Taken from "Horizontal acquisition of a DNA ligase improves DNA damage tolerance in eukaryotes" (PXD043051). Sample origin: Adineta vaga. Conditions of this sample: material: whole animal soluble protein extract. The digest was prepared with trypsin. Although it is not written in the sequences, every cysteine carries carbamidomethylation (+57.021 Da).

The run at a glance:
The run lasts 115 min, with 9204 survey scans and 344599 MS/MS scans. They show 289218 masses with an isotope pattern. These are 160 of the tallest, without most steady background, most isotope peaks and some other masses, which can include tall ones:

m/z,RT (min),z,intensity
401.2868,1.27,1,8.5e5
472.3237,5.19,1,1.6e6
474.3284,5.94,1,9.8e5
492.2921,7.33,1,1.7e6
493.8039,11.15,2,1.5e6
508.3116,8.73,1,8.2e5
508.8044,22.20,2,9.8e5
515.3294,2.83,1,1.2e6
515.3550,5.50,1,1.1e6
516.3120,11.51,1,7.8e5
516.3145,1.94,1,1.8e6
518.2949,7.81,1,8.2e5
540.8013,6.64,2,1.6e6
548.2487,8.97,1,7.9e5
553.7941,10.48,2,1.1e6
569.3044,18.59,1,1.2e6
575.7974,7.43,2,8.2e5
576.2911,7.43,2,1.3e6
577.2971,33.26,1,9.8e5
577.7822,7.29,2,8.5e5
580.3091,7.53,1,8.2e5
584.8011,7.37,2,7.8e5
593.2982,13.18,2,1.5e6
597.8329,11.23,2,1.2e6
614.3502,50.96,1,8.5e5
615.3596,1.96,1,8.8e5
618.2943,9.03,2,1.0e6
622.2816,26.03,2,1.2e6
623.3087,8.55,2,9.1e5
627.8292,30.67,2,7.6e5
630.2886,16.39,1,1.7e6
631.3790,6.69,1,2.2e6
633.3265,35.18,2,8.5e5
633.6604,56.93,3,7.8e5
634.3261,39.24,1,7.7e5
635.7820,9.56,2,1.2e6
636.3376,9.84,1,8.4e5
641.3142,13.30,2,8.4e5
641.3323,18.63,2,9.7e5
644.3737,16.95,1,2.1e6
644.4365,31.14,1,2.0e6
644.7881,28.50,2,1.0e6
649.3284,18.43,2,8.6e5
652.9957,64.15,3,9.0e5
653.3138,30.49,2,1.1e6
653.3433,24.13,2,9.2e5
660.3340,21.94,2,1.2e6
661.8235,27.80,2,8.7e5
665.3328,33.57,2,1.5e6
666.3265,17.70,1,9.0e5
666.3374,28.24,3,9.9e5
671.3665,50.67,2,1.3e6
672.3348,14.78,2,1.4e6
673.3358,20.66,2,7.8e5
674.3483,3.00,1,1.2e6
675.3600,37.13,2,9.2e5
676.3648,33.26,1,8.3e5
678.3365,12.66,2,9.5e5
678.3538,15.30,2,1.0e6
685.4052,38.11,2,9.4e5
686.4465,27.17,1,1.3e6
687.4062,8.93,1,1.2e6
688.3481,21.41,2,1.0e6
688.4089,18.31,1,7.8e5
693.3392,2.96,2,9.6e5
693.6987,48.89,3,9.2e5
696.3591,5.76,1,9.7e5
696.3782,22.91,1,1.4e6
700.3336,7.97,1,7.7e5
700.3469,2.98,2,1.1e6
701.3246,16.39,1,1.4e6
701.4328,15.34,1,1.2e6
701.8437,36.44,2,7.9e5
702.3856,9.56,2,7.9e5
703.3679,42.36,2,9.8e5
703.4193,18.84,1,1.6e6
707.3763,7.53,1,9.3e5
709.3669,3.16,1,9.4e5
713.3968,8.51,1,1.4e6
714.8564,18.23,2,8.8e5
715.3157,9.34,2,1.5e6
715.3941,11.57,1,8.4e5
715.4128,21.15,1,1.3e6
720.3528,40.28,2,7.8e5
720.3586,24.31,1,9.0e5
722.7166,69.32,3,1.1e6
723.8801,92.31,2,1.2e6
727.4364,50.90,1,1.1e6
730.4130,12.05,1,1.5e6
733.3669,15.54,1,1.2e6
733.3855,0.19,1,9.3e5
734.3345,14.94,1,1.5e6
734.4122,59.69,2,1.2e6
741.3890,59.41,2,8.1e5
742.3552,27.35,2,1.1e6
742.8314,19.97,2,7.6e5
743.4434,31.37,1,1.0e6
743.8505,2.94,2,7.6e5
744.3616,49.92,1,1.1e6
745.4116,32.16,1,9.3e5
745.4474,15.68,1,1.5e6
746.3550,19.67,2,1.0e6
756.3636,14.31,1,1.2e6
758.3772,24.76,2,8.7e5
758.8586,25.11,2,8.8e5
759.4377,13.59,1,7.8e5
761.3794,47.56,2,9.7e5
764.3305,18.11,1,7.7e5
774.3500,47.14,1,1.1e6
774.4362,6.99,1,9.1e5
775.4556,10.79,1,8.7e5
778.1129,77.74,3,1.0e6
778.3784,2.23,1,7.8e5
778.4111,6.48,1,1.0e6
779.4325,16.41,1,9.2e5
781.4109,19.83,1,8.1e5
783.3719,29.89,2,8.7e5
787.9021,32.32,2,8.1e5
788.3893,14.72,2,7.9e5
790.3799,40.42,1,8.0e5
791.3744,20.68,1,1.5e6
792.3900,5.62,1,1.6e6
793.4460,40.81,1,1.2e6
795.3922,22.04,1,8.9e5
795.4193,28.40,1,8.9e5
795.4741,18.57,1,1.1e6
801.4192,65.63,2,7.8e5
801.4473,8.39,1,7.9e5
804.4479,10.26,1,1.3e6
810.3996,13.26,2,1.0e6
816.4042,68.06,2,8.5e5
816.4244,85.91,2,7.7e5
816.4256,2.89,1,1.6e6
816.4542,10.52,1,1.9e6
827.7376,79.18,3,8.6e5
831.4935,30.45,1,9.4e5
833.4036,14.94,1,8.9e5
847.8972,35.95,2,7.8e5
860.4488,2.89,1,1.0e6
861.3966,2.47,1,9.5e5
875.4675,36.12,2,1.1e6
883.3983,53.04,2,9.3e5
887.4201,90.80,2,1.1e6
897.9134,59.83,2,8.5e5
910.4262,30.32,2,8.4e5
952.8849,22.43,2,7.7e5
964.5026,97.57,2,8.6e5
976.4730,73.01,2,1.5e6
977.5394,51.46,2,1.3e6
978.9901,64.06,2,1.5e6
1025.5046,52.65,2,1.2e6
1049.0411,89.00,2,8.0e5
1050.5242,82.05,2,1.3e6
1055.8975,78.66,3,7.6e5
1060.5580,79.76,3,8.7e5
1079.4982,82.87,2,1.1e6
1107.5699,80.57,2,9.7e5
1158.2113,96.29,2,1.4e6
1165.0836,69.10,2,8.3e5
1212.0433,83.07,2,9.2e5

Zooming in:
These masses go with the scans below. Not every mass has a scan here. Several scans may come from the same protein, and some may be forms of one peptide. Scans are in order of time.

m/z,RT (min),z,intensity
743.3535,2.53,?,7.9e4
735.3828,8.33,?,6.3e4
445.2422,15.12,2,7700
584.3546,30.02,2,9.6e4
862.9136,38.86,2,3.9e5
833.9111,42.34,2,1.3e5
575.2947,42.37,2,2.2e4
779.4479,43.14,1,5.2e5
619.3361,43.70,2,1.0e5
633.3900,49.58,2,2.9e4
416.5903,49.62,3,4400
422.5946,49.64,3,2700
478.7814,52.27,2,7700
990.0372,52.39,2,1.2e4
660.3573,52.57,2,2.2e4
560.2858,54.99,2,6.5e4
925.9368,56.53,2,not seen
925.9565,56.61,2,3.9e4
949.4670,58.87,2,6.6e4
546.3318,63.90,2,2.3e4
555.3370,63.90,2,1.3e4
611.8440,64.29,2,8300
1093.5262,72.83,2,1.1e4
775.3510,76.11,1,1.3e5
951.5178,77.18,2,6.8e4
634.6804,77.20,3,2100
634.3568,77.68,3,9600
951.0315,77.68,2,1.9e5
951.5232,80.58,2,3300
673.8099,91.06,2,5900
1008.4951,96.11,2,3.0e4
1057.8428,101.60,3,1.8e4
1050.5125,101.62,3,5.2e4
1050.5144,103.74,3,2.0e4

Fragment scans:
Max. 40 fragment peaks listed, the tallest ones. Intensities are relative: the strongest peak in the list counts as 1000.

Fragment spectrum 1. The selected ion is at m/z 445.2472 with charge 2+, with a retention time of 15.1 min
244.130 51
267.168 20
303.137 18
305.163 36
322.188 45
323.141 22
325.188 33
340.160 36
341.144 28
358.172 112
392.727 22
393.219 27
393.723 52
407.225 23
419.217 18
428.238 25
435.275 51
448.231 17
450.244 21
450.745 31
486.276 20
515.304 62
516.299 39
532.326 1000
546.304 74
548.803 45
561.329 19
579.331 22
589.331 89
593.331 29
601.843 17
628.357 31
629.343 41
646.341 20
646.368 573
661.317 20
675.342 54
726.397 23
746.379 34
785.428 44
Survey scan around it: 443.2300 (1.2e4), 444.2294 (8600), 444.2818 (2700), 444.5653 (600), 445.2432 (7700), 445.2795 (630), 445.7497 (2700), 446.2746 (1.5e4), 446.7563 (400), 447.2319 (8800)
Possible sequences:
#1 DKNPIFR: very likely
Source protein: Vitellogenin domain-containing protein (XAT740_LOCUS3252, A0A813TAS0, Adineta ricciae)
Assigned peaks:
  244.130 b2
  305.163 y2-NH3
  322.188 y2
  325.188 internal-NPI
  340.160 b3-H2O
  341.144 b3-NH3
  358.172 b3
  435.275 y3
  515.304 y4-NH3
  532.326 y4
  629.343 y5-NH3
  646.368 y5

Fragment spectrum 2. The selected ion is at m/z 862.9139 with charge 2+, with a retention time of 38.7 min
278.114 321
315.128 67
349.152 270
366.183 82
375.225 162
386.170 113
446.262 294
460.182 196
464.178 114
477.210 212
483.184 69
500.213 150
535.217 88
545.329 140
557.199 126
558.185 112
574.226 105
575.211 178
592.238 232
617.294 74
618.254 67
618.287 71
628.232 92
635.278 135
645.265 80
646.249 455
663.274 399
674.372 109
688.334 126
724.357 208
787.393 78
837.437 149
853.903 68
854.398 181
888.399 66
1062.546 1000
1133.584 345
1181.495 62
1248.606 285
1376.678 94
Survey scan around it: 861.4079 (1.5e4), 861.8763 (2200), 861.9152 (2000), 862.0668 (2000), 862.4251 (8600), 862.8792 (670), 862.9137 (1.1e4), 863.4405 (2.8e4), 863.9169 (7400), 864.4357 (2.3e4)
Possible sequences:
#1 YNAQDAPQYEVGVE[Methyl]K: likely
Source protein: Vitellogenin domain-containing protein (XAT740_LOCUS3252, A0A813TAS0, Adineta ricciae), if the peptide is right
Assigned peaks:
  278.114 b2
  315.128 internal-AQD
  349.152 b3
  386.170 internal-AQDA
  446.262 y4
  460.182 b4-NH3
  477.210 b4
  545.329 y5
  574.226 b5-H2O
  575.211 b5-NH3
  592.238 b5
  617.294 internal-PQYEV
  635.278 a6
  645.265 b6-H2O
  646.249 b6-NH3
  663.274 b6
  674.372 y6
  724.357 y13++
  837.437 y7
  853.903 parent-H2O++
  854.398 parent-NH3++
  1062.546 y9
  1133.584 y10
  1248.606 y11
  1376.678 y12

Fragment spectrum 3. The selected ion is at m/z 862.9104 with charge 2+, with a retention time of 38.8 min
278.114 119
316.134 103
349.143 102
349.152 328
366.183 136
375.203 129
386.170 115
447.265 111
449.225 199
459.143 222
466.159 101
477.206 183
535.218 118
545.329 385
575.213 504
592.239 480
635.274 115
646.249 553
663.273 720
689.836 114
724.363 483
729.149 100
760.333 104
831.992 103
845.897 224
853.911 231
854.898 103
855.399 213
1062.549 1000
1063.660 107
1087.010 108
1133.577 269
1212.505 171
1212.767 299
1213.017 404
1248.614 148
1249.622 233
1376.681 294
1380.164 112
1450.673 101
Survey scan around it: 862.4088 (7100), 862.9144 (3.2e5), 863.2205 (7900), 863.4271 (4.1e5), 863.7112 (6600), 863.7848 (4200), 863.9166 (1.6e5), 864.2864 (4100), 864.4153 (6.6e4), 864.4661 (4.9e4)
Possible sequences:
#1 YNAQDAPQYEVGVE[Methyl]K: likely
Source protein: Vitellogenin domain-containing protein (XAT740_LOCUS3252, A0A813TAS0, Adineta ricciae), if the peptide is right
Assigned peaks:
  278.114 b2
  349.152 b3
  386.170 internal-AQDA
  477.206 b4
  545.329 y5
  575.213 b5-NH3
  592.239 b5
  646.249 b6-NH3
  663.273 b6
  724.363 y13++
  760.333 b7
  853.911 parent-H2O++
  1062.549 y9
  1133.577 y10
  1248.614 y11
  1376.681 y12

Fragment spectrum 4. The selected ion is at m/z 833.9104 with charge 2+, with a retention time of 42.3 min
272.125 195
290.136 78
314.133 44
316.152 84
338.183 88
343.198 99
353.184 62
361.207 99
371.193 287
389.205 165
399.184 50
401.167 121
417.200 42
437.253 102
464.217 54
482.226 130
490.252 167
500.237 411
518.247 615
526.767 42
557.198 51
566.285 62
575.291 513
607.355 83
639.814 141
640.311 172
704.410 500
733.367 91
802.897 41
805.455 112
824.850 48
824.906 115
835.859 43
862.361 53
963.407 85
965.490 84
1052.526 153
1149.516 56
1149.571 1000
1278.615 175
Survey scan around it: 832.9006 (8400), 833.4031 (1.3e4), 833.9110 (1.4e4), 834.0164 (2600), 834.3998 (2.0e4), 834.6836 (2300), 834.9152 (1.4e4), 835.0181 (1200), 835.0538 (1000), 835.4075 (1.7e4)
Possible sequences: no reliable match

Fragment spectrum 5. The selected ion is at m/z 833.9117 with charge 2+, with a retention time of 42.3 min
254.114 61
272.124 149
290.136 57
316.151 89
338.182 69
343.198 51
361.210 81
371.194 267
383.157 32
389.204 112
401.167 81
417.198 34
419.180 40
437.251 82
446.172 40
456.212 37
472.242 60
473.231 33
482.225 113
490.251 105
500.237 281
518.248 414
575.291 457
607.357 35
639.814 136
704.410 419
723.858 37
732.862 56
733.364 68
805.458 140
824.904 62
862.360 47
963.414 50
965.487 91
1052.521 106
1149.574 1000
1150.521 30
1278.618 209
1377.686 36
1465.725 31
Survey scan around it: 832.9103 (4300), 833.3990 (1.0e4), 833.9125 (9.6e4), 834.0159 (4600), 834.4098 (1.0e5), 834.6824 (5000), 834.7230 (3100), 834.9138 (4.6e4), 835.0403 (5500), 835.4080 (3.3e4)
Possible sequences: no peptide assigned

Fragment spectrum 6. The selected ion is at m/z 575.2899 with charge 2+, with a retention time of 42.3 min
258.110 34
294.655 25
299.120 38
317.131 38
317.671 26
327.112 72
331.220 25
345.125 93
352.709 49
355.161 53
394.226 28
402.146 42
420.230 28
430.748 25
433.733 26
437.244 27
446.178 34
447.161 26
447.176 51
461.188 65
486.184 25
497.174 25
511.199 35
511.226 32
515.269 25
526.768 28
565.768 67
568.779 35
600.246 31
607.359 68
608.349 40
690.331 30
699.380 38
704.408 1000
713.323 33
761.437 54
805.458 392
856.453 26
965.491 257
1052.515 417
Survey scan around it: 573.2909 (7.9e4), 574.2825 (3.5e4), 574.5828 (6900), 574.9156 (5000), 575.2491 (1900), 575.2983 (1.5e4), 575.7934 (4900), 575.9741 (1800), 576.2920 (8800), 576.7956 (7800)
Possible sequences:
#1 PSCTPGLVYR: near certain
Source protein: Vitellogenin domain-containing protein (XAT740_LOCUS3252, A0A813TAS0, Adineta ricciae)
Assigned peaks:
  317.131 a3
  327.112 b3-H2O
  345.125 b3
  352.709 y6++
  394.226 y7-H2O++
  420.230 y3-NH3
  437.244 y3
  446.178 b4
  526.768 y9++
  600.246 b6
  607.359 y5
  704.408 y6
  713.323 b7
  805.458 y7
  965.491 y8
  1052.515 y9

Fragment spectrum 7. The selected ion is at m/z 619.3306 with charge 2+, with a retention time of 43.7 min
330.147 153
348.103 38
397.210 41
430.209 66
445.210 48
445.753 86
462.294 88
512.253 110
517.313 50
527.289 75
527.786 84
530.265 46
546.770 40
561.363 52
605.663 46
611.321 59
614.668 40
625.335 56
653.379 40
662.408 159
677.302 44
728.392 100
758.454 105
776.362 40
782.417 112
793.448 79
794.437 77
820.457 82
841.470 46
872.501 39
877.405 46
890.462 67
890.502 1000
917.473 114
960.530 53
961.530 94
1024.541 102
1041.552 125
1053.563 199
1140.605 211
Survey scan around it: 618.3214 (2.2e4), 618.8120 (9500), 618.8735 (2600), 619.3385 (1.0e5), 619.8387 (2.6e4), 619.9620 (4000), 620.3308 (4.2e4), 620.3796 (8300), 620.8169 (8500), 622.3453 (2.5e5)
Possible sequences:
#1 PSYPMTVTITK: near certain
Source protein: Vitellogenin domain-containing protein (XAT740_LOCUS3252, A0A813TAS0, Adineta ricciae)
Assigned peaks:
  330.147 b3-H2O
  445.210 b4
  445.753 y8++
  462.294 y4
  527.289 y9++
  527.786 y9++ iso1
  530.265 internal-PMTVT
  561.363 y5
  662.408 y6
  677.302 b6
  776.362 b7
  793.448 y7
  872.501 y8-H2O
  877.405 b8
  890.502 y8
  1053.563 y9
  1140.605 y10

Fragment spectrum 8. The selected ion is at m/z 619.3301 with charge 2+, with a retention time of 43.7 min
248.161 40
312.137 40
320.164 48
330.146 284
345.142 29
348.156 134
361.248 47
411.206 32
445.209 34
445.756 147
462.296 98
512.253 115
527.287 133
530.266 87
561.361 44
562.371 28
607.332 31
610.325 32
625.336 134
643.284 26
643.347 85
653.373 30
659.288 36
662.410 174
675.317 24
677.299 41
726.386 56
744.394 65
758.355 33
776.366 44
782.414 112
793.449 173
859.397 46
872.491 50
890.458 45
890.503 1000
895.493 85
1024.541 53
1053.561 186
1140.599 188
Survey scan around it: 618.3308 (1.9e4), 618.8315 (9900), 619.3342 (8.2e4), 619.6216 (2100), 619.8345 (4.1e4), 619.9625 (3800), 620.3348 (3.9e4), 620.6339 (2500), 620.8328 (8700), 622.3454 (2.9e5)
Same precursor as scan 7 and at about the same time. Shared peaks include scan 7's y5, y6, y7, y8, y8++, y9, y9++ and y10.
Possible sequences:
#1 PSYPMTVTITK: near certain
Source protein: Vitellogenin domain-containing protein (XAT740_LOCUS3252, A0A813TAS0, Adineta ricciae)
Assigned peaks:
  248.161 y2
  320.164 a3
  330.146 b3-H2O
  348.156 b3
  361.248 y3
  445.209 b4
  445.756 y8++
  462.296 y4
  527.287 y9++
  530.266 internal-PMTVT
  561.361 y5
  610.325 parent-H2O++
  643.347 internal-PMTVTI
  659.288 b6-H2O
  662.410 y6
  677.299 b6
  758.355 b7-H2O
  776.366 b7
  793.449 y7
  859.397 b8-H2O
  872.491 y8-H2O
  890.503 y8
  1053.561 y9
  1140.599 y10

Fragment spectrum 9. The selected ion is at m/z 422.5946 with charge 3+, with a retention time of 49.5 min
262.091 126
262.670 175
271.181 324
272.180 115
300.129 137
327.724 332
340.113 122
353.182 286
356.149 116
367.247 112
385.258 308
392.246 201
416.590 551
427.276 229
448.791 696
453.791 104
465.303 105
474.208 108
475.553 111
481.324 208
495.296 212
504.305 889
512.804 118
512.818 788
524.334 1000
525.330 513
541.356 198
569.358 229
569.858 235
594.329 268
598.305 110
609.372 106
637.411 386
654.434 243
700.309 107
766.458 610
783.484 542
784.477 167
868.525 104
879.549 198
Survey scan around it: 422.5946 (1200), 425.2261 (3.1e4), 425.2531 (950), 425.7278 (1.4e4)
Possible sequences:
#1 QIQLEIPLRR: toss-up
#2 QIQIELPLRR: toss-up
Source protein: Vitellogenin domain-containing protein (XAT740_LOCUS3252, A0A813TAS0, Adineta ricciae)
Assigned peaks for the first candidate:
  262.670 y4-NH3++
  271.181 y4++
  327.724 y5++
  353.182 b3-NH3
  367.247 internal-PLR
  392.246 y6++
  416.590 parent-H2O+++
  427.276 y3-NH3
  448.791 y7++
  504.305 y8-NH3++
  512.818 y8++
  524.334 y4-NH3
  541.356 y4
  569.358 y9++
  569.858 y9++ iso1
  594.329 b5-H2O
  637.411 y5-NH3
  654.434 y5
  766.458 y6-NH3
  783.484 y6
  879.549 y7-NH3

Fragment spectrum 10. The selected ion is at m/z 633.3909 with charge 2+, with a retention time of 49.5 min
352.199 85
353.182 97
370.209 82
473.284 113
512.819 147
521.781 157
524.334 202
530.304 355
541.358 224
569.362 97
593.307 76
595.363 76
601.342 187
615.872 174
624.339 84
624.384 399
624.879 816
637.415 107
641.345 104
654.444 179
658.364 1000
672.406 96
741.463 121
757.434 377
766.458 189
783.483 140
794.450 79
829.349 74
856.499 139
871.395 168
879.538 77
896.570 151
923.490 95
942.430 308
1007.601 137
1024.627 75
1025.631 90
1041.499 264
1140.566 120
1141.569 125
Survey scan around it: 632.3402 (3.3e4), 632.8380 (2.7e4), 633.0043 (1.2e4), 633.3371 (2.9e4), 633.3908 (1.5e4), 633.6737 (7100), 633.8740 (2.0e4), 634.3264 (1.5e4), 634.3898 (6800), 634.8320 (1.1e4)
Possible sequences:
#1 QIQLEIPLRR: toss-up
#2 QIQIELPLRR: toss-up
Source protein: Vitellogenin domain-containing protein (XAT740_LOCUS3252, A0A813TAS0, Adineta ricciae)
Assigned peaks for the first candidate:
  352.199 b3-H2O
  353.182 b3-NH3
  370.209 b3
  512.819 y8++
  524.334 y4-NH3
  541.358 y4
  569.362 y9++
  624.384 parent-H2O++
  624.879 parent-NH3++
  637.415 y5-NH3
  654.444 y5
  766.458 y6-NH3
  783.483 y6
  879.538 y7-NH3
  896.570 y7
  1007.601 y8-NH3
  1024.627 y8
  1025.631 y8 iso1

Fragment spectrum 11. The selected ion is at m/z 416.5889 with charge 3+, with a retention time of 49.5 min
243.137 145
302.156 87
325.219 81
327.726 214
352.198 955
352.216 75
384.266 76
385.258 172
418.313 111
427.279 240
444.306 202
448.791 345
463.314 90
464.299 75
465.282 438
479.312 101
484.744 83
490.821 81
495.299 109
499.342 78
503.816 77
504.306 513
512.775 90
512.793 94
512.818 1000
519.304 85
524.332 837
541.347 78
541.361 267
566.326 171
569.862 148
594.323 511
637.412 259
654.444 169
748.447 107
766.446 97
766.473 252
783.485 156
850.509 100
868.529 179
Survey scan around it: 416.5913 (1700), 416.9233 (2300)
Possible sequences: unidentified

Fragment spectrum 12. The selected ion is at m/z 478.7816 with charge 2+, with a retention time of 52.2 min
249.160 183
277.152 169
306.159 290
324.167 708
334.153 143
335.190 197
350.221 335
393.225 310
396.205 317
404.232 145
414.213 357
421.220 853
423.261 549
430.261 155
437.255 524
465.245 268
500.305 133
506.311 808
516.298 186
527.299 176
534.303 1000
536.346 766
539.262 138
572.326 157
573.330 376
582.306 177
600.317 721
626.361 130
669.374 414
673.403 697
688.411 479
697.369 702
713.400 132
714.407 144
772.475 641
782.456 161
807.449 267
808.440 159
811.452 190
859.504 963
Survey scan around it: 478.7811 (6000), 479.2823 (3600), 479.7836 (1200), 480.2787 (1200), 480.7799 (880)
Possible sequences:
#1 PSVHLYLK: near certain
Source protein: Vitellogenin domain-containing protein (XAT740_LOCUS3252, A0A813TAS0, Adineta ricciae)
Assigned peaks:
  306.159 internal-SVH-H2O
  324.167 internal-SVH
  350.221 internal-VHL
  393.225 a4
  414.213 internal-HLY
  421.220 b4
  423.261 y3
  430.261 y7++
  437.255 internal-SVHL
  506.311 a5
  516.298 b5-H2O
  527.299 internal-HLYL
  534.303 b5
  536.346 y4
  669.374 a6
  673.403 y5
  697.369 b6
  772.475 y6
  859.504 y7

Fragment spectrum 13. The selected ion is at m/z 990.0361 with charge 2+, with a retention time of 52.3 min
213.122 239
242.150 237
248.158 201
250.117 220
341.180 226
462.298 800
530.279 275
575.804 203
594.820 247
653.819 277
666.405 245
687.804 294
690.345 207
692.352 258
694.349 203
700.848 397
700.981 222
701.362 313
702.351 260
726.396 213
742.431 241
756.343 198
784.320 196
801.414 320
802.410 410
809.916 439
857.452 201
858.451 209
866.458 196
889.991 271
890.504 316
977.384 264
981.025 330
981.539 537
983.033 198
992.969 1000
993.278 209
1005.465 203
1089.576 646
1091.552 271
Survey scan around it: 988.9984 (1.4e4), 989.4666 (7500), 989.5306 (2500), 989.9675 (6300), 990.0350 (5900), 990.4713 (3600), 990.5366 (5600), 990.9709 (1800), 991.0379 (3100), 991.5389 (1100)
Relative to scan 8, this peptide measures about 741.41 Da heavier. Recurring here: scan 8's y2, y4 and y8. Shifted by that mass: that scan's b3 to 1089.576 (b10 here).
Possible sequences:
#1 SIQLGSRPSYPMTVTITK: very likely
Source protein: Vitellogenin domain-containing protein (XAT740_LOCUS3252, A0A813TAS0, Adineta ricciae)
Assigned peaks:
  242.150 internal-IQ
  248.158 y2
  462.298 y4
  700.848 b13-H2O++
  742.431 b7
  801.414 b15-NH3++
  809.916 b15++
  857.452 b16-H2O++
  866.458 b16++
  889.991 y16++
  890.504 y8
  981.025 parent-H2O++
  981.539 parent-NH3++
  1089.576 b10

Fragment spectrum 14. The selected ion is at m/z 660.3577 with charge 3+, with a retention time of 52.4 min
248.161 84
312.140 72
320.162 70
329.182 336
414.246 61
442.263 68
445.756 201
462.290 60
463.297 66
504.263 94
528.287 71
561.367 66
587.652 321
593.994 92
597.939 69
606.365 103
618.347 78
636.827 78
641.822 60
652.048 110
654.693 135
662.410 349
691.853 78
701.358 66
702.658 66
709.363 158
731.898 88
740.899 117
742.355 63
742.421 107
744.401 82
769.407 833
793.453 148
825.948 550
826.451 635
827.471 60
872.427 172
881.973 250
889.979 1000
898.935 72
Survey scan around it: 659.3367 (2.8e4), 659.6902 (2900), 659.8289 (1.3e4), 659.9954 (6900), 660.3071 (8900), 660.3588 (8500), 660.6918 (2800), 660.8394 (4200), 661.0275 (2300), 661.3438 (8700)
The same neutral mass as scan 13, in a different charge state and at about the same time. Shared peaks include that scan's b7, y2, y4 and y16++.
Possible sequences:
#1 SIQLGSRPSYPMTVTITK: near certain
Source protein: Vitellogenin domain-containing protein (XAT740_LOCUS3252, A0A813TAS0, Adineta ricciae)
Assigned peaks:
  248.161 y2
  329.182 b3
  414.246 internal-LGSR
  442.263 b4
  445.756 y8++
  462.290 y4
  561.367 y5
  654.693 parent-NH3+++
  662.410 y6
  731.898 y13-H2O++
  740.899 y13++
  742.421 b7
  769.407 y14++
  793.453 y7
  825.948 y15++
  826.451 y15++ iso1
  889.979 y16++

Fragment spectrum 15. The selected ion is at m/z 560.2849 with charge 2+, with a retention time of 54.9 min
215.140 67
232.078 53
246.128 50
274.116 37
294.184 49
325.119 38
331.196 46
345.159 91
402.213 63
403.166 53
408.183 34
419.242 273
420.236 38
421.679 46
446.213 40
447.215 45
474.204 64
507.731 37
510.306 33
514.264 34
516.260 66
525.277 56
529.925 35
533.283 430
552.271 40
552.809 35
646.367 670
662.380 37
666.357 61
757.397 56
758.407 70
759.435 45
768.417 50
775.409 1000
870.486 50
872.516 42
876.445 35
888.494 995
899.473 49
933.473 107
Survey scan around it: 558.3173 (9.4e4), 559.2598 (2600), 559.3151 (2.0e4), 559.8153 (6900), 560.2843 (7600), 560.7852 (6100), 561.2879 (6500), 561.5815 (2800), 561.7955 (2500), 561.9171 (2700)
Possible sequences:
#1 ACLELNPFR: near certain
Source protein: Vitellogenin domain-containing protein (XAT740_LOCUS3252, A0A813TAS0, Adineta ricciae)
Assigned peaks:
  232.078 b2
  345.159 b3
  402.213 y3-NH3
  403.166 internal-CLE
  419.242 y3
  474.204 b4
  516.260 y4-NH3
  533.283 y4
  646.367 y5
  757.397 y6-H2O
  775.409 y6
  870.486 y7-H2O
  888.494 y7

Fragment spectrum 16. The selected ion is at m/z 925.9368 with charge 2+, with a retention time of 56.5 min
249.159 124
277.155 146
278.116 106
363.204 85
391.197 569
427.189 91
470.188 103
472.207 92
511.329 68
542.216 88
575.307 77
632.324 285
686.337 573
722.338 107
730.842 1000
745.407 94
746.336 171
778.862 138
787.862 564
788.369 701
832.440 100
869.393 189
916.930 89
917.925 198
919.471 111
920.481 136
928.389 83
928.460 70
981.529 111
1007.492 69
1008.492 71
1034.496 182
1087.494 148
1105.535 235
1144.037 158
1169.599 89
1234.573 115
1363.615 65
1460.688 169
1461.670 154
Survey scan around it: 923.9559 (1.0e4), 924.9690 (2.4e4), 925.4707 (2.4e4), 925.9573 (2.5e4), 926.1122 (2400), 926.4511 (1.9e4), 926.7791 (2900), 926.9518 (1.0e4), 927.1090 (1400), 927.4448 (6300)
Possible sequences:
#1 IYNPEEADSSLGDALEK: near certain
Source protein: Vitellogenin domain-containing protein (XAT740_LOCUS3252, A0A813TAS0, Adineta ricciae)
Assigned peaks:
  249.159 a2
  277.155 b2
  363.204 a3
  391.197 b3
  470.188 internal-NPEE
  575.307 y5
  632.324 y6
  730.842 y14++
  745.407 y7
  746.336 b6
  778.862 y15-H2O++
  787.862 y15++
  788.369 y15++ iso1
  832.440 y8
  869.393 y16++
  916.930 parent-H2O++
  919.471 y9
  1034.496 y10
  1105.535 y11
  1234.573 y12
  1363.615 y13

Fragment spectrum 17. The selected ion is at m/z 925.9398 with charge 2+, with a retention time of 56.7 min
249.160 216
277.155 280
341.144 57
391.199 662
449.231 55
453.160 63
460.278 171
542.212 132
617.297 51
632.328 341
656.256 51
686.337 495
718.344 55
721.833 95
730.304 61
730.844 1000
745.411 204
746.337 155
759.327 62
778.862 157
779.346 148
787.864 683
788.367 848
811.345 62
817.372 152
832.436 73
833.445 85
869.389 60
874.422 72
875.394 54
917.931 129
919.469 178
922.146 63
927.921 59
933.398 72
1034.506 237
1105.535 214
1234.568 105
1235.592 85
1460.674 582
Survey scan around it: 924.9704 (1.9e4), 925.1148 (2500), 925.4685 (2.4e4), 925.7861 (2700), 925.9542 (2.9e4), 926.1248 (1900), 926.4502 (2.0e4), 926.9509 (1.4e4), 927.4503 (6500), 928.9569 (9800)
The same precursor as scan 16 and at about the same time. Shared peaks include that scan's y8, y9, y10, y11, y12, y14++, y15++ and y16++.
Possible sequences:
#1 IYNPEEADSSLGDALEK: near certain
Source protein: Vitellogenin domain-containing protein (XAT740_LOCUS3252, A0A813TAS0, Adineta ricciae)
Assigned peaks:
  249.160 a2
  277.155 b2
  341.144 internal-NPE
  391.199 b3
  460.278 y4
  542.212 internal-PEEAD
  617.297 b5
  632.328 y6
  718.344 a6
  721.833 y14-H2O++
  730.844 y14++
  745.411 y7
  746.337 b6
  778.862 y15-H2O++
  779.346 y15-NH3++
  787.864 y15++
  788.367 y15++ iso1
  817.372 b7
  832.436 y8
  869.389 y16++
  919.469 y9
  1034.506 y10
  1105.535 y11
  1234.568 y12
  1460.674 y14

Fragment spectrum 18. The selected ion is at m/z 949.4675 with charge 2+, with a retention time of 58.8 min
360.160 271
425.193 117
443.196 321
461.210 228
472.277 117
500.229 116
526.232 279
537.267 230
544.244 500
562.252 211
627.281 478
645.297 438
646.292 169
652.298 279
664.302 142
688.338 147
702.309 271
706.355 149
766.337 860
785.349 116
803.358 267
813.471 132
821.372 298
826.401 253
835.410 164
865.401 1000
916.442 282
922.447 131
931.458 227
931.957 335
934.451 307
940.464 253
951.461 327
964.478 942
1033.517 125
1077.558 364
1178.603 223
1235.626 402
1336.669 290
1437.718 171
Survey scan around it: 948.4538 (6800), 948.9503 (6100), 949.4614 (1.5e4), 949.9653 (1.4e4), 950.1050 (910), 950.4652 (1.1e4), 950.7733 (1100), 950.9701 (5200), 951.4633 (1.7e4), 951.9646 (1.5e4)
Possible sequences: not identified

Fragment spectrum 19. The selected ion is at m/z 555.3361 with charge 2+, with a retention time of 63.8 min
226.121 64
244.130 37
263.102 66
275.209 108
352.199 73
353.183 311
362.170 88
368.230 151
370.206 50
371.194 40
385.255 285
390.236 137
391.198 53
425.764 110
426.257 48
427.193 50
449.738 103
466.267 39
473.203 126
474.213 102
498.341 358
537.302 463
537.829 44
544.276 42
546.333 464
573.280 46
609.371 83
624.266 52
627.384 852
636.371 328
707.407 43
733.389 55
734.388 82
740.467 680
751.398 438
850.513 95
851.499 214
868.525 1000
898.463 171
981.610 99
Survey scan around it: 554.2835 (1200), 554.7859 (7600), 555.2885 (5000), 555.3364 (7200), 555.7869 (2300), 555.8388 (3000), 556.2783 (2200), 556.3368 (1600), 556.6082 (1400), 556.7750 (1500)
Possible sequences:
#1 QIQLEIPLR: toss-up
#2 QIQIELPLR: toss-up
Source protein: Vitellogenin domain-containing protein (XAT740_LOCUS3252, A0A813TAS0, Adineta ricciae)
Assigned peaks for the first candidate:
  352.199 b3-H2O
  353.183 b3-NH3
  368.230 y3-NH3
  370.206 b3
  371.194 internal-QLE
  385.255 y3
  425.764 y7-H2O++
  426.257 y7-NH3++
  466.267 b4-NH3
  498.341 y4
  546.333 parent-H2O++
  609.371 y5-H2O
  627.384 y5
  707.407 b6-H2O
  740.467 y6
  850.513 y7-H2O
  851.499 y7-NH3
  868.525 y7
  981.610 y8

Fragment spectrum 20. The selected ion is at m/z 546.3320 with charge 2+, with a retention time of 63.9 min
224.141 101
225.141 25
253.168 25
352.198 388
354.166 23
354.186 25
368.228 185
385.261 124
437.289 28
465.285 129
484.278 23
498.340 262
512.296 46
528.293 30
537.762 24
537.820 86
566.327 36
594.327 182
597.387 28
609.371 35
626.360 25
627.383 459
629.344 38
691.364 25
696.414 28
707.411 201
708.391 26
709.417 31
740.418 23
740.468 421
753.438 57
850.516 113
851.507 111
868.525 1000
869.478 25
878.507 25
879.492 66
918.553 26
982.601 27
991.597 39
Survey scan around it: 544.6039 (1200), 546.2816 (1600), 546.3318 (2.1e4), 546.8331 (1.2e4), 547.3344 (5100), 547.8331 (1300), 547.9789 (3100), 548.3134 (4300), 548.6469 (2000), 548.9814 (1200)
Possible sequences: no peptide assigned

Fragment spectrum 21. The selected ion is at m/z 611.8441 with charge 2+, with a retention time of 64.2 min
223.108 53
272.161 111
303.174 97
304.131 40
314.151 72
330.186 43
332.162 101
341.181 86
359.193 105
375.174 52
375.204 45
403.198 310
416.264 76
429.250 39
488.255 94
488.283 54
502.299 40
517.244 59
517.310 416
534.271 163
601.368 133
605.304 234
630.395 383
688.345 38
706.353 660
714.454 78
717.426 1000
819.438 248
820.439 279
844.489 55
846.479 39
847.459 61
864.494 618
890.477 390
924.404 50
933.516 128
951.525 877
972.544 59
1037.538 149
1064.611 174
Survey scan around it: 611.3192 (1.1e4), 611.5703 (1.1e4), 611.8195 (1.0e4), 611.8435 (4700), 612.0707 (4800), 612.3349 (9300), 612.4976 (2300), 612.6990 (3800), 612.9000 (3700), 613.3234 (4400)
Possible sequences:
#1 SALSFSLTLQR: near certain
Source protein: Vitellogenin domain-containing protein (XAT740_LOCUS3252, A0A813TAS0, Adineta ricciae)
Assigned peaks:
  272.161 b3
  303.174 y2
  341.181 b4-H2O
  359.193 b4
  416.264 y3
  488.255 b5-H2O
  517.310 y4
  630.395 y5
  717.426 y6
  846.479 y7-H2O
  864.494 y7
  933.516 y8-H2O
  951.525 y8
  1064.611 y9

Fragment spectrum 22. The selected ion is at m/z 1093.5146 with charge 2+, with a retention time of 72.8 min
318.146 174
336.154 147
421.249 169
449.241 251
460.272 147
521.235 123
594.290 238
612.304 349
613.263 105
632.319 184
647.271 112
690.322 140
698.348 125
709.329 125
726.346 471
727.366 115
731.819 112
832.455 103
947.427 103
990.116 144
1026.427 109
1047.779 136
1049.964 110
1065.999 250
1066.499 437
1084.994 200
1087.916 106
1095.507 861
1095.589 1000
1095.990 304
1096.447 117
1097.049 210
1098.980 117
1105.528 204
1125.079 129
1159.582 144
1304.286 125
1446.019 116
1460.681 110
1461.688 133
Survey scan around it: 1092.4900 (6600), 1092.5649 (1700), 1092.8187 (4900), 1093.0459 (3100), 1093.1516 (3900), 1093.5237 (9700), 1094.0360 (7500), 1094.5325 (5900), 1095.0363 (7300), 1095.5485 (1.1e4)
Relative to scan 17, this peptide measures about 335.15 Da heavier. Shared peaks include that scan's y4, y6, y8, y11 and y14. Shifted by that mass: scan 17's b2 to 612.304 (b5 here), b3 to 726.346 (b6 here).
Possible sequences:
#1 TSFIYNPEEADSSLGDALEK: very likely
Source protein: Vitellogenin domain-containing protein (XAT740_LOCUS3252, A0A813TAS0, Adineta ricciae)
Assigned peaks:
  318.146 b3-H2O
  336.154 b3
  449.241 b4
  460.272 y4
  594.290 b5-H2O
  612.304 b5
  632.319 y6
  698.348 a6
  709.329 b6-NH3
  726.346 b6
  832.455 y8
  1084.994 parent-NH3++
  1105.528 y11
  1460.681 y14
  1461.688 y14 iso1

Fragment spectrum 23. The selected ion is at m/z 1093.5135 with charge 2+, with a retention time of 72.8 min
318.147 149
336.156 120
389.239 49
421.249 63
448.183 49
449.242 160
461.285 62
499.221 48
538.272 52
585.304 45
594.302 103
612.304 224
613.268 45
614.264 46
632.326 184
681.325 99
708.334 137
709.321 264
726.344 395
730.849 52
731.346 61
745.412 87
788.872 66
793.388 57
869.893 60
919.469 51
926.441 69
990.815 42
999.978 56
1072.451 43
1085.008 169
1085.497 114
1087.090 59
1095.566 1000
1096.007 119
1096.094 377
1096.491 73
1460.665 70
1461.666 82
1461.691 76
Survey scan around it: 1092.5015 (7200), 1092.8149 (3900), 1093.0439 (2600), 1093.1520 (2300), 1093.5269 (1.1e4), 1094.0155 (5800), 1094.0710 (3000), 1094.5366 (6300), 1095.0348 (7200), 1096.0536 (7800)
The same precursor as scan 22 and at about the same time. The peaks in common include that scan's b3, b4, b5, b6, y6 and y14.
Possible sequences:
#1 TSFIYNPEEADSSLGDALEK: very likely
Source protein: Vitellogenin domain-containing protein (XAT740_LOCUS3252, A0A813TAS0, Adineta ricciae)
Assigned peaks:
  318.147 b3-H2O
  336.156 b3
  389.239 y3
  421.249 a4
  449.242 b4
  594.302 b5-H2O
  612.304 b5
  632.326 y6
  708.334 b6-H2O
  709.321 b6-NH3
  726.344 b6
  730.849 y14++
  731.346 y14++ iso1
  745.412 y7
  919.469 y9
  1085.008 parent-NH3++
  1460.665 y14
  1461.666 y14 iso1

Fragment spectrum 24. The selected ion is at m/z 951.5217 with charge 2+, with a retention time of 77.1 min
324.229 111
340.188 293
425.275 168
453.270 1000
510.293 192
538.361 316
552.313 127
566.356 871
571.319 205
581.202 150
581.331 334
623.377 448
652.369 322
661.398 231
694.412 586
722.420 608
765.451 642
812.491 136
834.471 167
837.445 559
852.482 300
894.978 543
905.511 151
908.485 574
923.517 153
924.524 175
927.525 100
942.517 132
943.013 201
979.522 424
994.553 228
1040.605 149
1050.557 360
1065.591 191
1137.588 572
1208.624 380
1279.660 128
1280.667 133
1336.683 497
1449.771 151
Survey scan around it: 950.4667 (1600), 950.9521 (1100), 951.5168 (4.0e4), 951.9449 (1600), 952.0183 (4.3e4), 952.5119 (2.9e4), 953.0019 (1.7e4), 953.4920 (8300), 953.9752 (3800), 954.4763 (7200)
Possible sequences:
#1 IPLEIGAASAAAN[Deamidated]GLTLYR: near certain
Source protein: Vitellogenin domain-containing protein (XAT740_LOCUS3252, A0A813TAS0, Adineta ricciae)
Assigned peaks:
  324.229 b3
  340.188 internal-PLE
  425.275 a4
  453.270 b4
  510.293 internal-PLEIG
  538.361 a5
  552.313 y4
  566.356 b5
  581.331 internal-PLEIGA
  623.377 b6
  694.412 b7
  722.420 y6
  765.451 b8
  834.471 b9-H2O
  837.445 y7
  852.482 b9
  894.978 y18++
  905.511 b10-H2O
  908.485 y8
  923.517 b10
  924.524 b10 iso1
  942.517 parent-H2O++
  943.013 parent-NH3++
  979.522 y9
  994.553 b11
  1050.557 y10
  1065.591 b12
  1137.588 y11
  1208.624 y12
  1279.660 y13
  1280.667 y13 iso1
  1336.683 y14
  1449.771 y15

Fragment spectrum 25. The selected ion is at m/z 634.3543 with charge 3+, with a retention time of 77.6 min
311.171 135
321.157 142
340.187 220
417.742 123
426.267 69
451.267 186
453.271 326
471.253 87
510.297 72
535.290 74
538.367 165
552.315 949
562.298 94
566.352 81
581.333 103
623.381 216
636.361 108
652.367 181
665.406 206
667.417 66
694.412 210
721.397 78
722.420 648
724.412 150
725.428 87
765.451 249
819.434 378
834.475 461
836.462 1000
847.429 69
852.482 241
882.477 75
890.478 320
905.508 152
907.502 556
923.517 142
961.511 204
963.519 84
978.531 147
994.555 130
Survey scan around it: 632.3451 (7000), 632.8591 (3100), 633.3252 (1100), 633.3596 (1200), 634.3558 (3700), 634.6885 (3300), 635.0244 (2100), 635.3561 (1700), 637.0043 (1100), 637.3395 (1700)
Against scan 24, the neutral mass is about 0.99 Da lighter. Recurring here: that scan's b6, b7, b8, b9, b10, b11, y4 and y6. Moved by the same mass: scan 24's y7 to 836.462, y8 to 907.502, y9 to 978.531.
Possible sequences:
#1 IPLEIGAASAAANGLTLYR: near certain
Source protein: Vitellogenin domain-containing protein (XAT740_LOCUS3252, A0A813TAS0, Adineta ricciae)
Assigned peaks:
  321.157 y2-NH3
  340.187 internal-PLE
  451.267 y3
  453.271 b4
  510.297 internal-PLEIG
  535.290 y4-NH3
  552.315 y4
  566.352 b5
  581.333 internal-PLEIGA
  623.381 b6
  665.406 y5
  694.412 b7
  722.420 y6
  765.451 b8
  819.434 y7-NH3
  834.475 b9-H2O
  836.462 y7
  852.482 b9
  890.478 y8-NH3
  905.508 b10-H2O
  907.502 y8
  923.517 b10
  961.511 y9-NH3
  978.531 y9
  994.555 b11

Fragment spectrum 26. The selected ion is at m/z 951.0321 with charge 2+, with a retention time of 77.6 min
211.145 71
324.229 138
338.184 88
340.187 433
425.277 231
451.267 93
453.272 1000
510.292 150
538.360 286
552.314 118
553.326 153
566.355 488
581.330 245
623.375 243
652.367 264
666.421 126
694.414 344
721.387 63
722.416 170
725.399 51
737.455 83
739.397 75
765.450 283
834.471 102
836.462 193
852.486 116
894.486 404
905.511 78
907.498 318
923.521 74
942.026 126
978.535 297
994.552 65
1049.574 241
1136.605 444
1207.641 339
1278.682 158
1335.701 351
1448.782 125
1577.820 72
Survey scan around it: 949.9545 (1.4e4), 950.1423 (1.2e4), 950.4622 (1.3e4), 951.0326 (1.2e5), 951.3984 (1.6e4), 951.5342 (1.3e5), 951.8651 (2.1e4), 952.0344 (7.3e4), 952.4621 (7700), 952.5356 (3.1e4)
The same neutral mass as scan 25, at another charge and at about the same time. The peaks in common include scan 25's b10, b11, y3, y4, y6, y7, y8 and y9.
Possible sequences:
#1 IPLEIGAASAAANGLTLYR: near certain
Source protein: Vitellogenin domain-containing protein (XAT740_LOCUS3252, A0A813TAS0, Adineta ricciae)
Assigned peaks:
  211.145 b2
  324.229 b3
  338.184 y2
  340.187 internal-PLE
  425.277 a4
  451.267 y3
  453.272 b4
  510.292 internal-PLEIG
  538.360 a5
  552.314 y4
  566.355 b5
  581.330 internal-PLEIGA
  623.375 b6
  666.421 a7
  694.414 b7
  722.416 y6
  737.455 a8
  765.450 b8
  834.471 b9-H2O
  836.462 y7
  852.486 b9
  894.486 y18++
  905.511 b10-H2O
  907.498 y8
  923.521 b10
  942.026 parent-H2O++
  978.535 y9
  994.552 b11
  1049.574 y10
  1136.605 y11
  1207.641 y12
  1278.682 y13
  1335.701 y14
  1448.782 y15
  1577.820 y16

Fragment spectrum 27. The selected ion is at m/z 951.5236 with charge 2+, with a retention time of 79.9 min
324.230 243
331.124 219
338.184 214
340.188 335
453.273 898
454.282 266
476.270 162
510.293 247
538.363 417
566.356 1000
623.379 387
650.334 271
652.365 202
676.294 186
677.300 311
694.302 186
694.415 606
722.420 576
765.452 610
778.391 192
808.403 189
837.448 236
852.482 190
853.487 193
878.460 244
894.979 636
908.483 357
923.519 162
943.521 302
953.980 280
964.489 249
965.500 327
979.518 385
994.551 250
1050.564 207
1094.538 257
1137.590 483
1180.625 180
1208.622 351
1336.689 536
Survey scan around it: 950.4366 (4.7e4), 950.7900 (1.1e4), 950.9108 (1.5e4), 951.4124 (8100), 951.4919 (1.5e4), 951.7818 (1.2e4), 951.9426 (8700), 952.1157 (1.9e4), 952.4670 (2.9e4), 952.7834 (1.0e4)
Same precursor as scan 24, but 3 min later. The peaks in common include scan 24's y7, y8, y9, y10, y11, y12, y14 and y18++.
Possible sequences:
#1 IPLEIGAASAAAN[Deamidated]GLTLYR: near certain
Source protein: Vitellogenin domain-containing protein (XAT740_LOCUS3252, A0A813TAS0, Adineta ricciae)
Assigned peaks:
  324.230 b3
  338.184 y2
  340.188 internal-PLE
  453.273 b4
  510.293 internal-PLEIG
  538.363 a5
  566.356 b5
  623.379 b6
  694.415 b7
  722.420 y6
  765.452 b8
  837.448 y7
  852.482 b9
  853.487 b9 iso1
  894.979 y18++
  908.483 y8
  923.519 b10
  979.518 y9
  994.551 b11
  1050.564 y10
  1137.590 y11
  1180.625 b13
  1208.622 y12
  1336.689 y14

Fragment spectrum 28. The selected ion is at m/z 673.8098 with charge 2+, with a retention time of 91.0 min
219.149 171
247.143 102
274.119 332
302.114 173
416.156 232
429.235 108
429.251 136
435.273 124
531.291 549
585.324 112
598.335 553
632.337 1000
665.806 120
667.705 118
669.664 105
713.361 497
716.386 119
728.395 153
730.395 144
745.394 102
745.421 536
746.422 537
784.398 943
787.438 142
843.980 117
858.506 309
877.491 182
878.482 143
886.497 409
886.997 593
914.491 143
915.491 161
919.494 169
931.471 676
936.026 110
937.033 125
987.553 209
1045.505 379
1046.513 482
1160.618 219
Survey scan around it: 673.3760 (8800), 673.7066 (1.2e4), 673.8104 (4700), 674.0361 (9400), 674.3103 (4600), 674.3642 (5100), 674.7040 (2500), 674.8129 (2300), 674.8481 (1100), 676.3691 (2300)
Possible sequences:
#1 DWNFADYFLR: near certain
Source protein: Vitellogenin domain-containing protein (XAT740_LOCUS3252, A0A813TAS0, Adineta ricciae)
Assigned peaks:
  274.119 a2
  302.114 b2
  416.156 b3
  435.273 y3
  598.335 y4
  713.361 y5
  784.398 y6
  931.471 y7
  1045.505 y8
  1046.513 y8 iso1

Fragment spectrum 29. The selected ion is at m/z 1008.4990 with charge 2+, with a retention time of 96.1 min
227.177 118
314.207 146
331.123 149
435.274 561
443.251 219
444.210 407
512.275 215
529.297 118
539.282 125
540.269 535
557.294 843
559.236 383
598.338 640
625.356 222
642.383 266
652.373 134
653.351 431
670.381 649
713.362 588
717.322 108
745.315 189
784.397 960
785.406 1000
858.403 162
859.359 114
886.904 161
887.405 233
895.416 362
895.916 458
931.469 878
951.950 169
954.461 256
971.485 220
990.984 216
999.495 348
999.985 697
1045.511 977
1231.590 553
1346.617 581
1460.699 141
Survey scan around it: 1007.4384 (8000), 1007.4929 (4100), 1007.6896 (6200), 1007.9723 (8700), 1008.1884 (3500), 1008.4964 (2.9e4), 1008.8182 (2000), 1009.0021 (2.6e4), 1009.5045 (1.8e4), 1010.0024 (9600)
Against scan 28, this peptide measures about 669.38 Da heavier. Recurring here: scan 28's y3, y4, y5, y6, y7 and y8. Shifted by that mass: scan 28's b2 to 971.485 (b8 here).
Possible sequences:
#1 LISENLDWNFADYFLR: near certain
Source protein: Vitellogenin domain-containing protein (XAT740_LOCUS3252, A0A813TAS0, Adineta ricciae)
Assigned peaks:
  227.177 b2
  314.207 b3
  331.123 internal-SEN
  435.274 y3
  443.251 b4
  444.210 internal-ISEN
  529.297 a5
  539.282 b5-H2O
  540.269 b5-NH3
  557.294 b5
  598.338 y4
  642.383 a6
  652.373 b6-H2O
  653.351 b6-NH3
  670.381 b6
  713.362 y5
  784.397 y6
  785.406 b7
  886.904 y14-NH3++
  887.405 y14-NH3++ iso1
  895.416 y14++
  895.916 y14++ iso1
  931.469 y7
  951.950 y15++
  954.461 b8-NH3
  971.485 b8
  999.495 parent-H2O++
  999.985 parent-NH3++
  1045.511 y8
  1231.590 y9
  1346.617 y10

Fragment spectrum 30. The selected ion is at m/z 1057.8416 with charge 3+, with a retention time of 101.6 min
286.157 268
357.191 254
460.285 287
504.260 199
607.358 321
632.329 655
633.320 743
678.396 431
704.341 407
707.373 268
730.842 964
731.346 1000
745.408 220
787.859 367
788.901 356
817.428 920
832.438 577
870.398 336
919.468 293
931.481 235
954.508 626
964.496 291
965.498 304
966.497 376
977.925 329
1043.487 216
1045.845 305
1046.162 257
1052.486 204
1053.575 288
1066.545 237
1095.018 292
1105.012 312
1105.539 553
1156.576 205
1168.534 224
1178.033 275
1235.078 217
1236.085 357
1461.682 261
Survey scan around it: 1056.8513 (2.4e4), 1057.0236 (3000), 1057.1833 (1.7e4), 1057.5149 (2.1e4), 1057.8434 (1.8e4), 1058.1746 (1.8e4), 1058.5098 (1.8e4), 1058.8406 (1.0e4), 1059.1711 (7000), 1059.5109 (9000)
Possible sequences: no peptide assigned

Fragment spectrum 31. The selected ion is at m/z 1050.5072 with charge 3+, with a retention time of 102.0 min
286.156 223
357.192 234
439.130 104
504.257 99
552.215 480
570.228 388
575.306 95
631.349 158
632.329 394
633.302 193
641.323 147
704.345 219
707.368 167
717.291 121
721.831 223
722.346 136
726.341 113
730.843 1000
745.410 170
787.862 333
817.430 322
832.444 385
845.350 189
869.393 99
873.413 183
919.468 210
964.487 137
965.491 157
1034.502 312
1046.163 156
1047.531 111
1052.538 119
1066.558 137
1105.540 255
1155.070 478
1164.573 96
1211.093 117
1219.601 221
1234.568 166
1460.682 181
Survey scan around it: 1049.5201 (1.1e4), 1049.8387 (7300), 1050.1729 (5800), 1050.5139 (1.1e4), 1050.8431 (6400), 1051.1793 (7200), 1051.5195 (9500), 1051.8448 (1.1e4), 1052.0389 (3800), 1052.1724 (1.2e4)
Relative to scan 22, the neutral mass is about 963.49 Da heavier. Shared peaks include scan 22's y6, y8, y11 and y14.
Possible sequences:
#1 VWAFEALFTSFIYNPEEADSSLGDALEK: near certain
Source protein: Vitellogenin domain-containing protein (XAT740_LOCUS3252, A0A813TAS0, Adineta ricciae)
Assigned peaks:
  286.156 b2
  357.192 b3
  504.257 b4
  575.306 y5
  632.329 y6
  633.302 b5
  704.345 b6
  721.831 y14-H2O++
  730.843 y14++
  745.410 y7
  787.862 y15++
  817.430 b7
  832.444 y8
  869.393 y16++
  919.468 y9
  964.487 b8
  965.491 b8 iso1
  1034.502 y10
  1047.531 b9-H2O
  1105.540 y11
  1234.568 y12
  1460.682 y14

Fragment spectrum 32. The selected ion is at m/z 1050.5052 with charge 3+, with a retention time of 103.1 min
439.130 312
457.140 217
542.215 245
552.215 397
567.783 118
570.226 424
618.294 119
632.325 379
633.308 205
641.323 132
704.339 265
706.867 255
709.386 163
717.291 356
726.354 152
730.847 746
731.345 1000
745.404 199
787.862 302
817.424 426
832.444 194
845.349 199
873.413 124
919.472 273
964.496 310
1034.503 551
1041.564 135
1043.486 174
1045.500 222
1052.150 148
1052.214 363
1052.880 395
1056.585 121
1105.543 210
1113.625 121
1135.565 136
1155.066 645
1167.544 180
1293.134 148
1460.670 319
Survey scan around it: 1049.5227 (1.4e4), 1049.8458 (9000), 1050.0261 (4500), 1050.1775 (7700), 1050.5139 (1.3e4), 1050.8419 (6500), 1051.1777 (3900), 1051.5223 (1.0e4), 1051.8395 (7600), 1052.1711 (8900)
Same precursor as scan 31. The peaks in common include scan 31's y7, y8, y9, y10, y11, y14, y14++ and y15++.
Possible sequences:
#1 VWAFEALFTSFIYNPEEADSSLGDALEK: very likely
Source protein: Vitellogenin domain-containing protein (XAT740_LOCUS3252, A0A813TAS0, Adineta ricciae)
Assigned peaks:
  632.325 y6
  633.308 b5
  704.339 b6
  730.847 y14++
  731.345 y14++ iso1
  745.404 y7
  787.862 y15++
  817.424 b7
  832.444 y8
  919.472 y9
  964.496 b8
  1034.503 y10
  1105.543 y11
  1460.670 y14

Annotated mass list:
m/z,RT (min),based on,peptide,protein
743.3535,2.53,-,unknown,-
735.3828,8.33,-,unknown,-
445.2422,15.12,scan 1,DKNPIFR,Vitellogenin domain-containing protein (A0A813TAS0)
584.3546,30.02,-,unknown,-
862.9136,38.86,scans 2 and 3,YNAQDAPQYEVGVE[Methyl]K (uncertain),"Vitellogenin domain-containing protein (A0A813TAS0), if the peptide is right"
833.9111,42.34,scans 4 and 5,unknown,-
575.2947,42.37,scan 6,PSCTPGLVYR,Vitellogenin domain-containing protein (A0A813TAS0)
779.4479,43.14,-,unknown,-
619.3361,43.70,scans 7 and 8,PSYPMTVTITK,Vitellogenin domain-containing protein (A0A813TAS0)
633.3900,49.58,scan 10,QIQLEIPLRR (I or L uncertain),Vitellogenin domain-containing protein (A0A813TAS0)
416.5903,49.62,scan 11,unknown,-
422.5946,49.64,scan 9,QIQLEIPLRR (I or L uncertain),Vitellogenin domain-containing protein (A0A813TAS0)
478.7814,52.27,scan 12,PSVHLYLK,Vitellogenin domain-containing protein (A0A813TAS0)
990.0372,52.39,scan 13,SIQLGSRPSYPMTVTITK,Vitellogenin domain-containing protein (A0A813TAS0)
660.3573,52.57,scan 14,SIQLGSRPSYPMTVTITK,Vitellogenin domain-containing protein (A0A813TAS0)
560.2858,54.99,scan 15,ACLELNPFR,Vitellogenin domain-containing protein (A0A813TAS0)
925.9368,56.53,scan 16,IYNPEEADSSLGDALEK,Vitellogenin domain-containing protein (A0A813TAS0)
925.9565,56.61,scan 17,IYNPEEADSSLGDALEK,Vitellogenin domain-containing protein (A0A813TAS0)
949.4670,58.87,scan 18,unknown,-
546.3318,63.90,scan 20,unknown,-
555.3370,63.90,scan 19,QIQLEIPLR (I or L uncertain),Vitellogenin domain-containing protein (A0A813TAS0)
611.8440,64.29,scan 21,SALSFSLTLQR,Vitellogenin domain-containing protein (A0A813TAS0)
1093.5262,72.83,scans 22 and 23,TSFIYNPEEADSSLGDALEK,Vitellogenin domain-containing protein (A0A813TAS0)
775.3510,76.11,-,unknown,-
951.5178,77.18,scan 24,IPLEIGAASAAAN[Deamidated]GLTLYR,Vitellogenin domain-containing protein (A0A813TAS0)
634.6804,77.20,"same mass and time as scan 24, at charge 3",IPLEIGAASAAAN[Deamidated]GLTLYR,Vitellogenin domain-containing protein (A0A813TAS0)
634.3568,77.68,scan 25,IPLEIGAASAAANGLTLYR,Vitellogenin domain-containing protein (A0A813TAS0)
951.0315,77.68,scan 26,IPLEIGAASAAANGLTLYR,Vitellogenin domain-containing protein (A0A813TAS0)
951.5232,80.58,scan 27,IPLEIGAASAAAN[Deamidated]GLTLYR,Vitellogenin domain-containing protein (A0A813TAS0)
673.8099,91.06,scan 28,DWNFADYFLR,Vitellogenin domain-containing protein (A0A813TAS0)
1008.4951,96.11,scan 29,LISENLDWNFADYFLR,Vitellogenin domain-containing protein (A0A813TAS0)
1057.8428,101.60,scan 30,unknown,-
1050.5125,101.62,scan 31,VWAFEALFTSFIYNPEEADSSLGDALEK,Vitellogenin domain-containing protein (A0A813TAS0)
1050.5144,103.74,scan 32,VWAFEALFTSFIYNPEEADSSLGDALEK,Vitellogenin domain-containing protein (A0A813TAS0)

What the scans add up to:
- Scans 1, 6, 7, 8, 9, 10, 12, 13, 14, 15, 16, 17, 19, 21, 22, 23, 24, 25, 26, 27, 28, 29, 31 and 32: 15 peptides of Vitellogenin domain-containing protein (XAT740_LOCUS3252, A0A813TAS0, Adineta ricciae). These scans cover residues 584-611, 670-679, 724-739, 780-787, 827-852, 884-894, 969-978 and 984-1010 of its 3015 residues. Scans 2 and 3 may belong here too.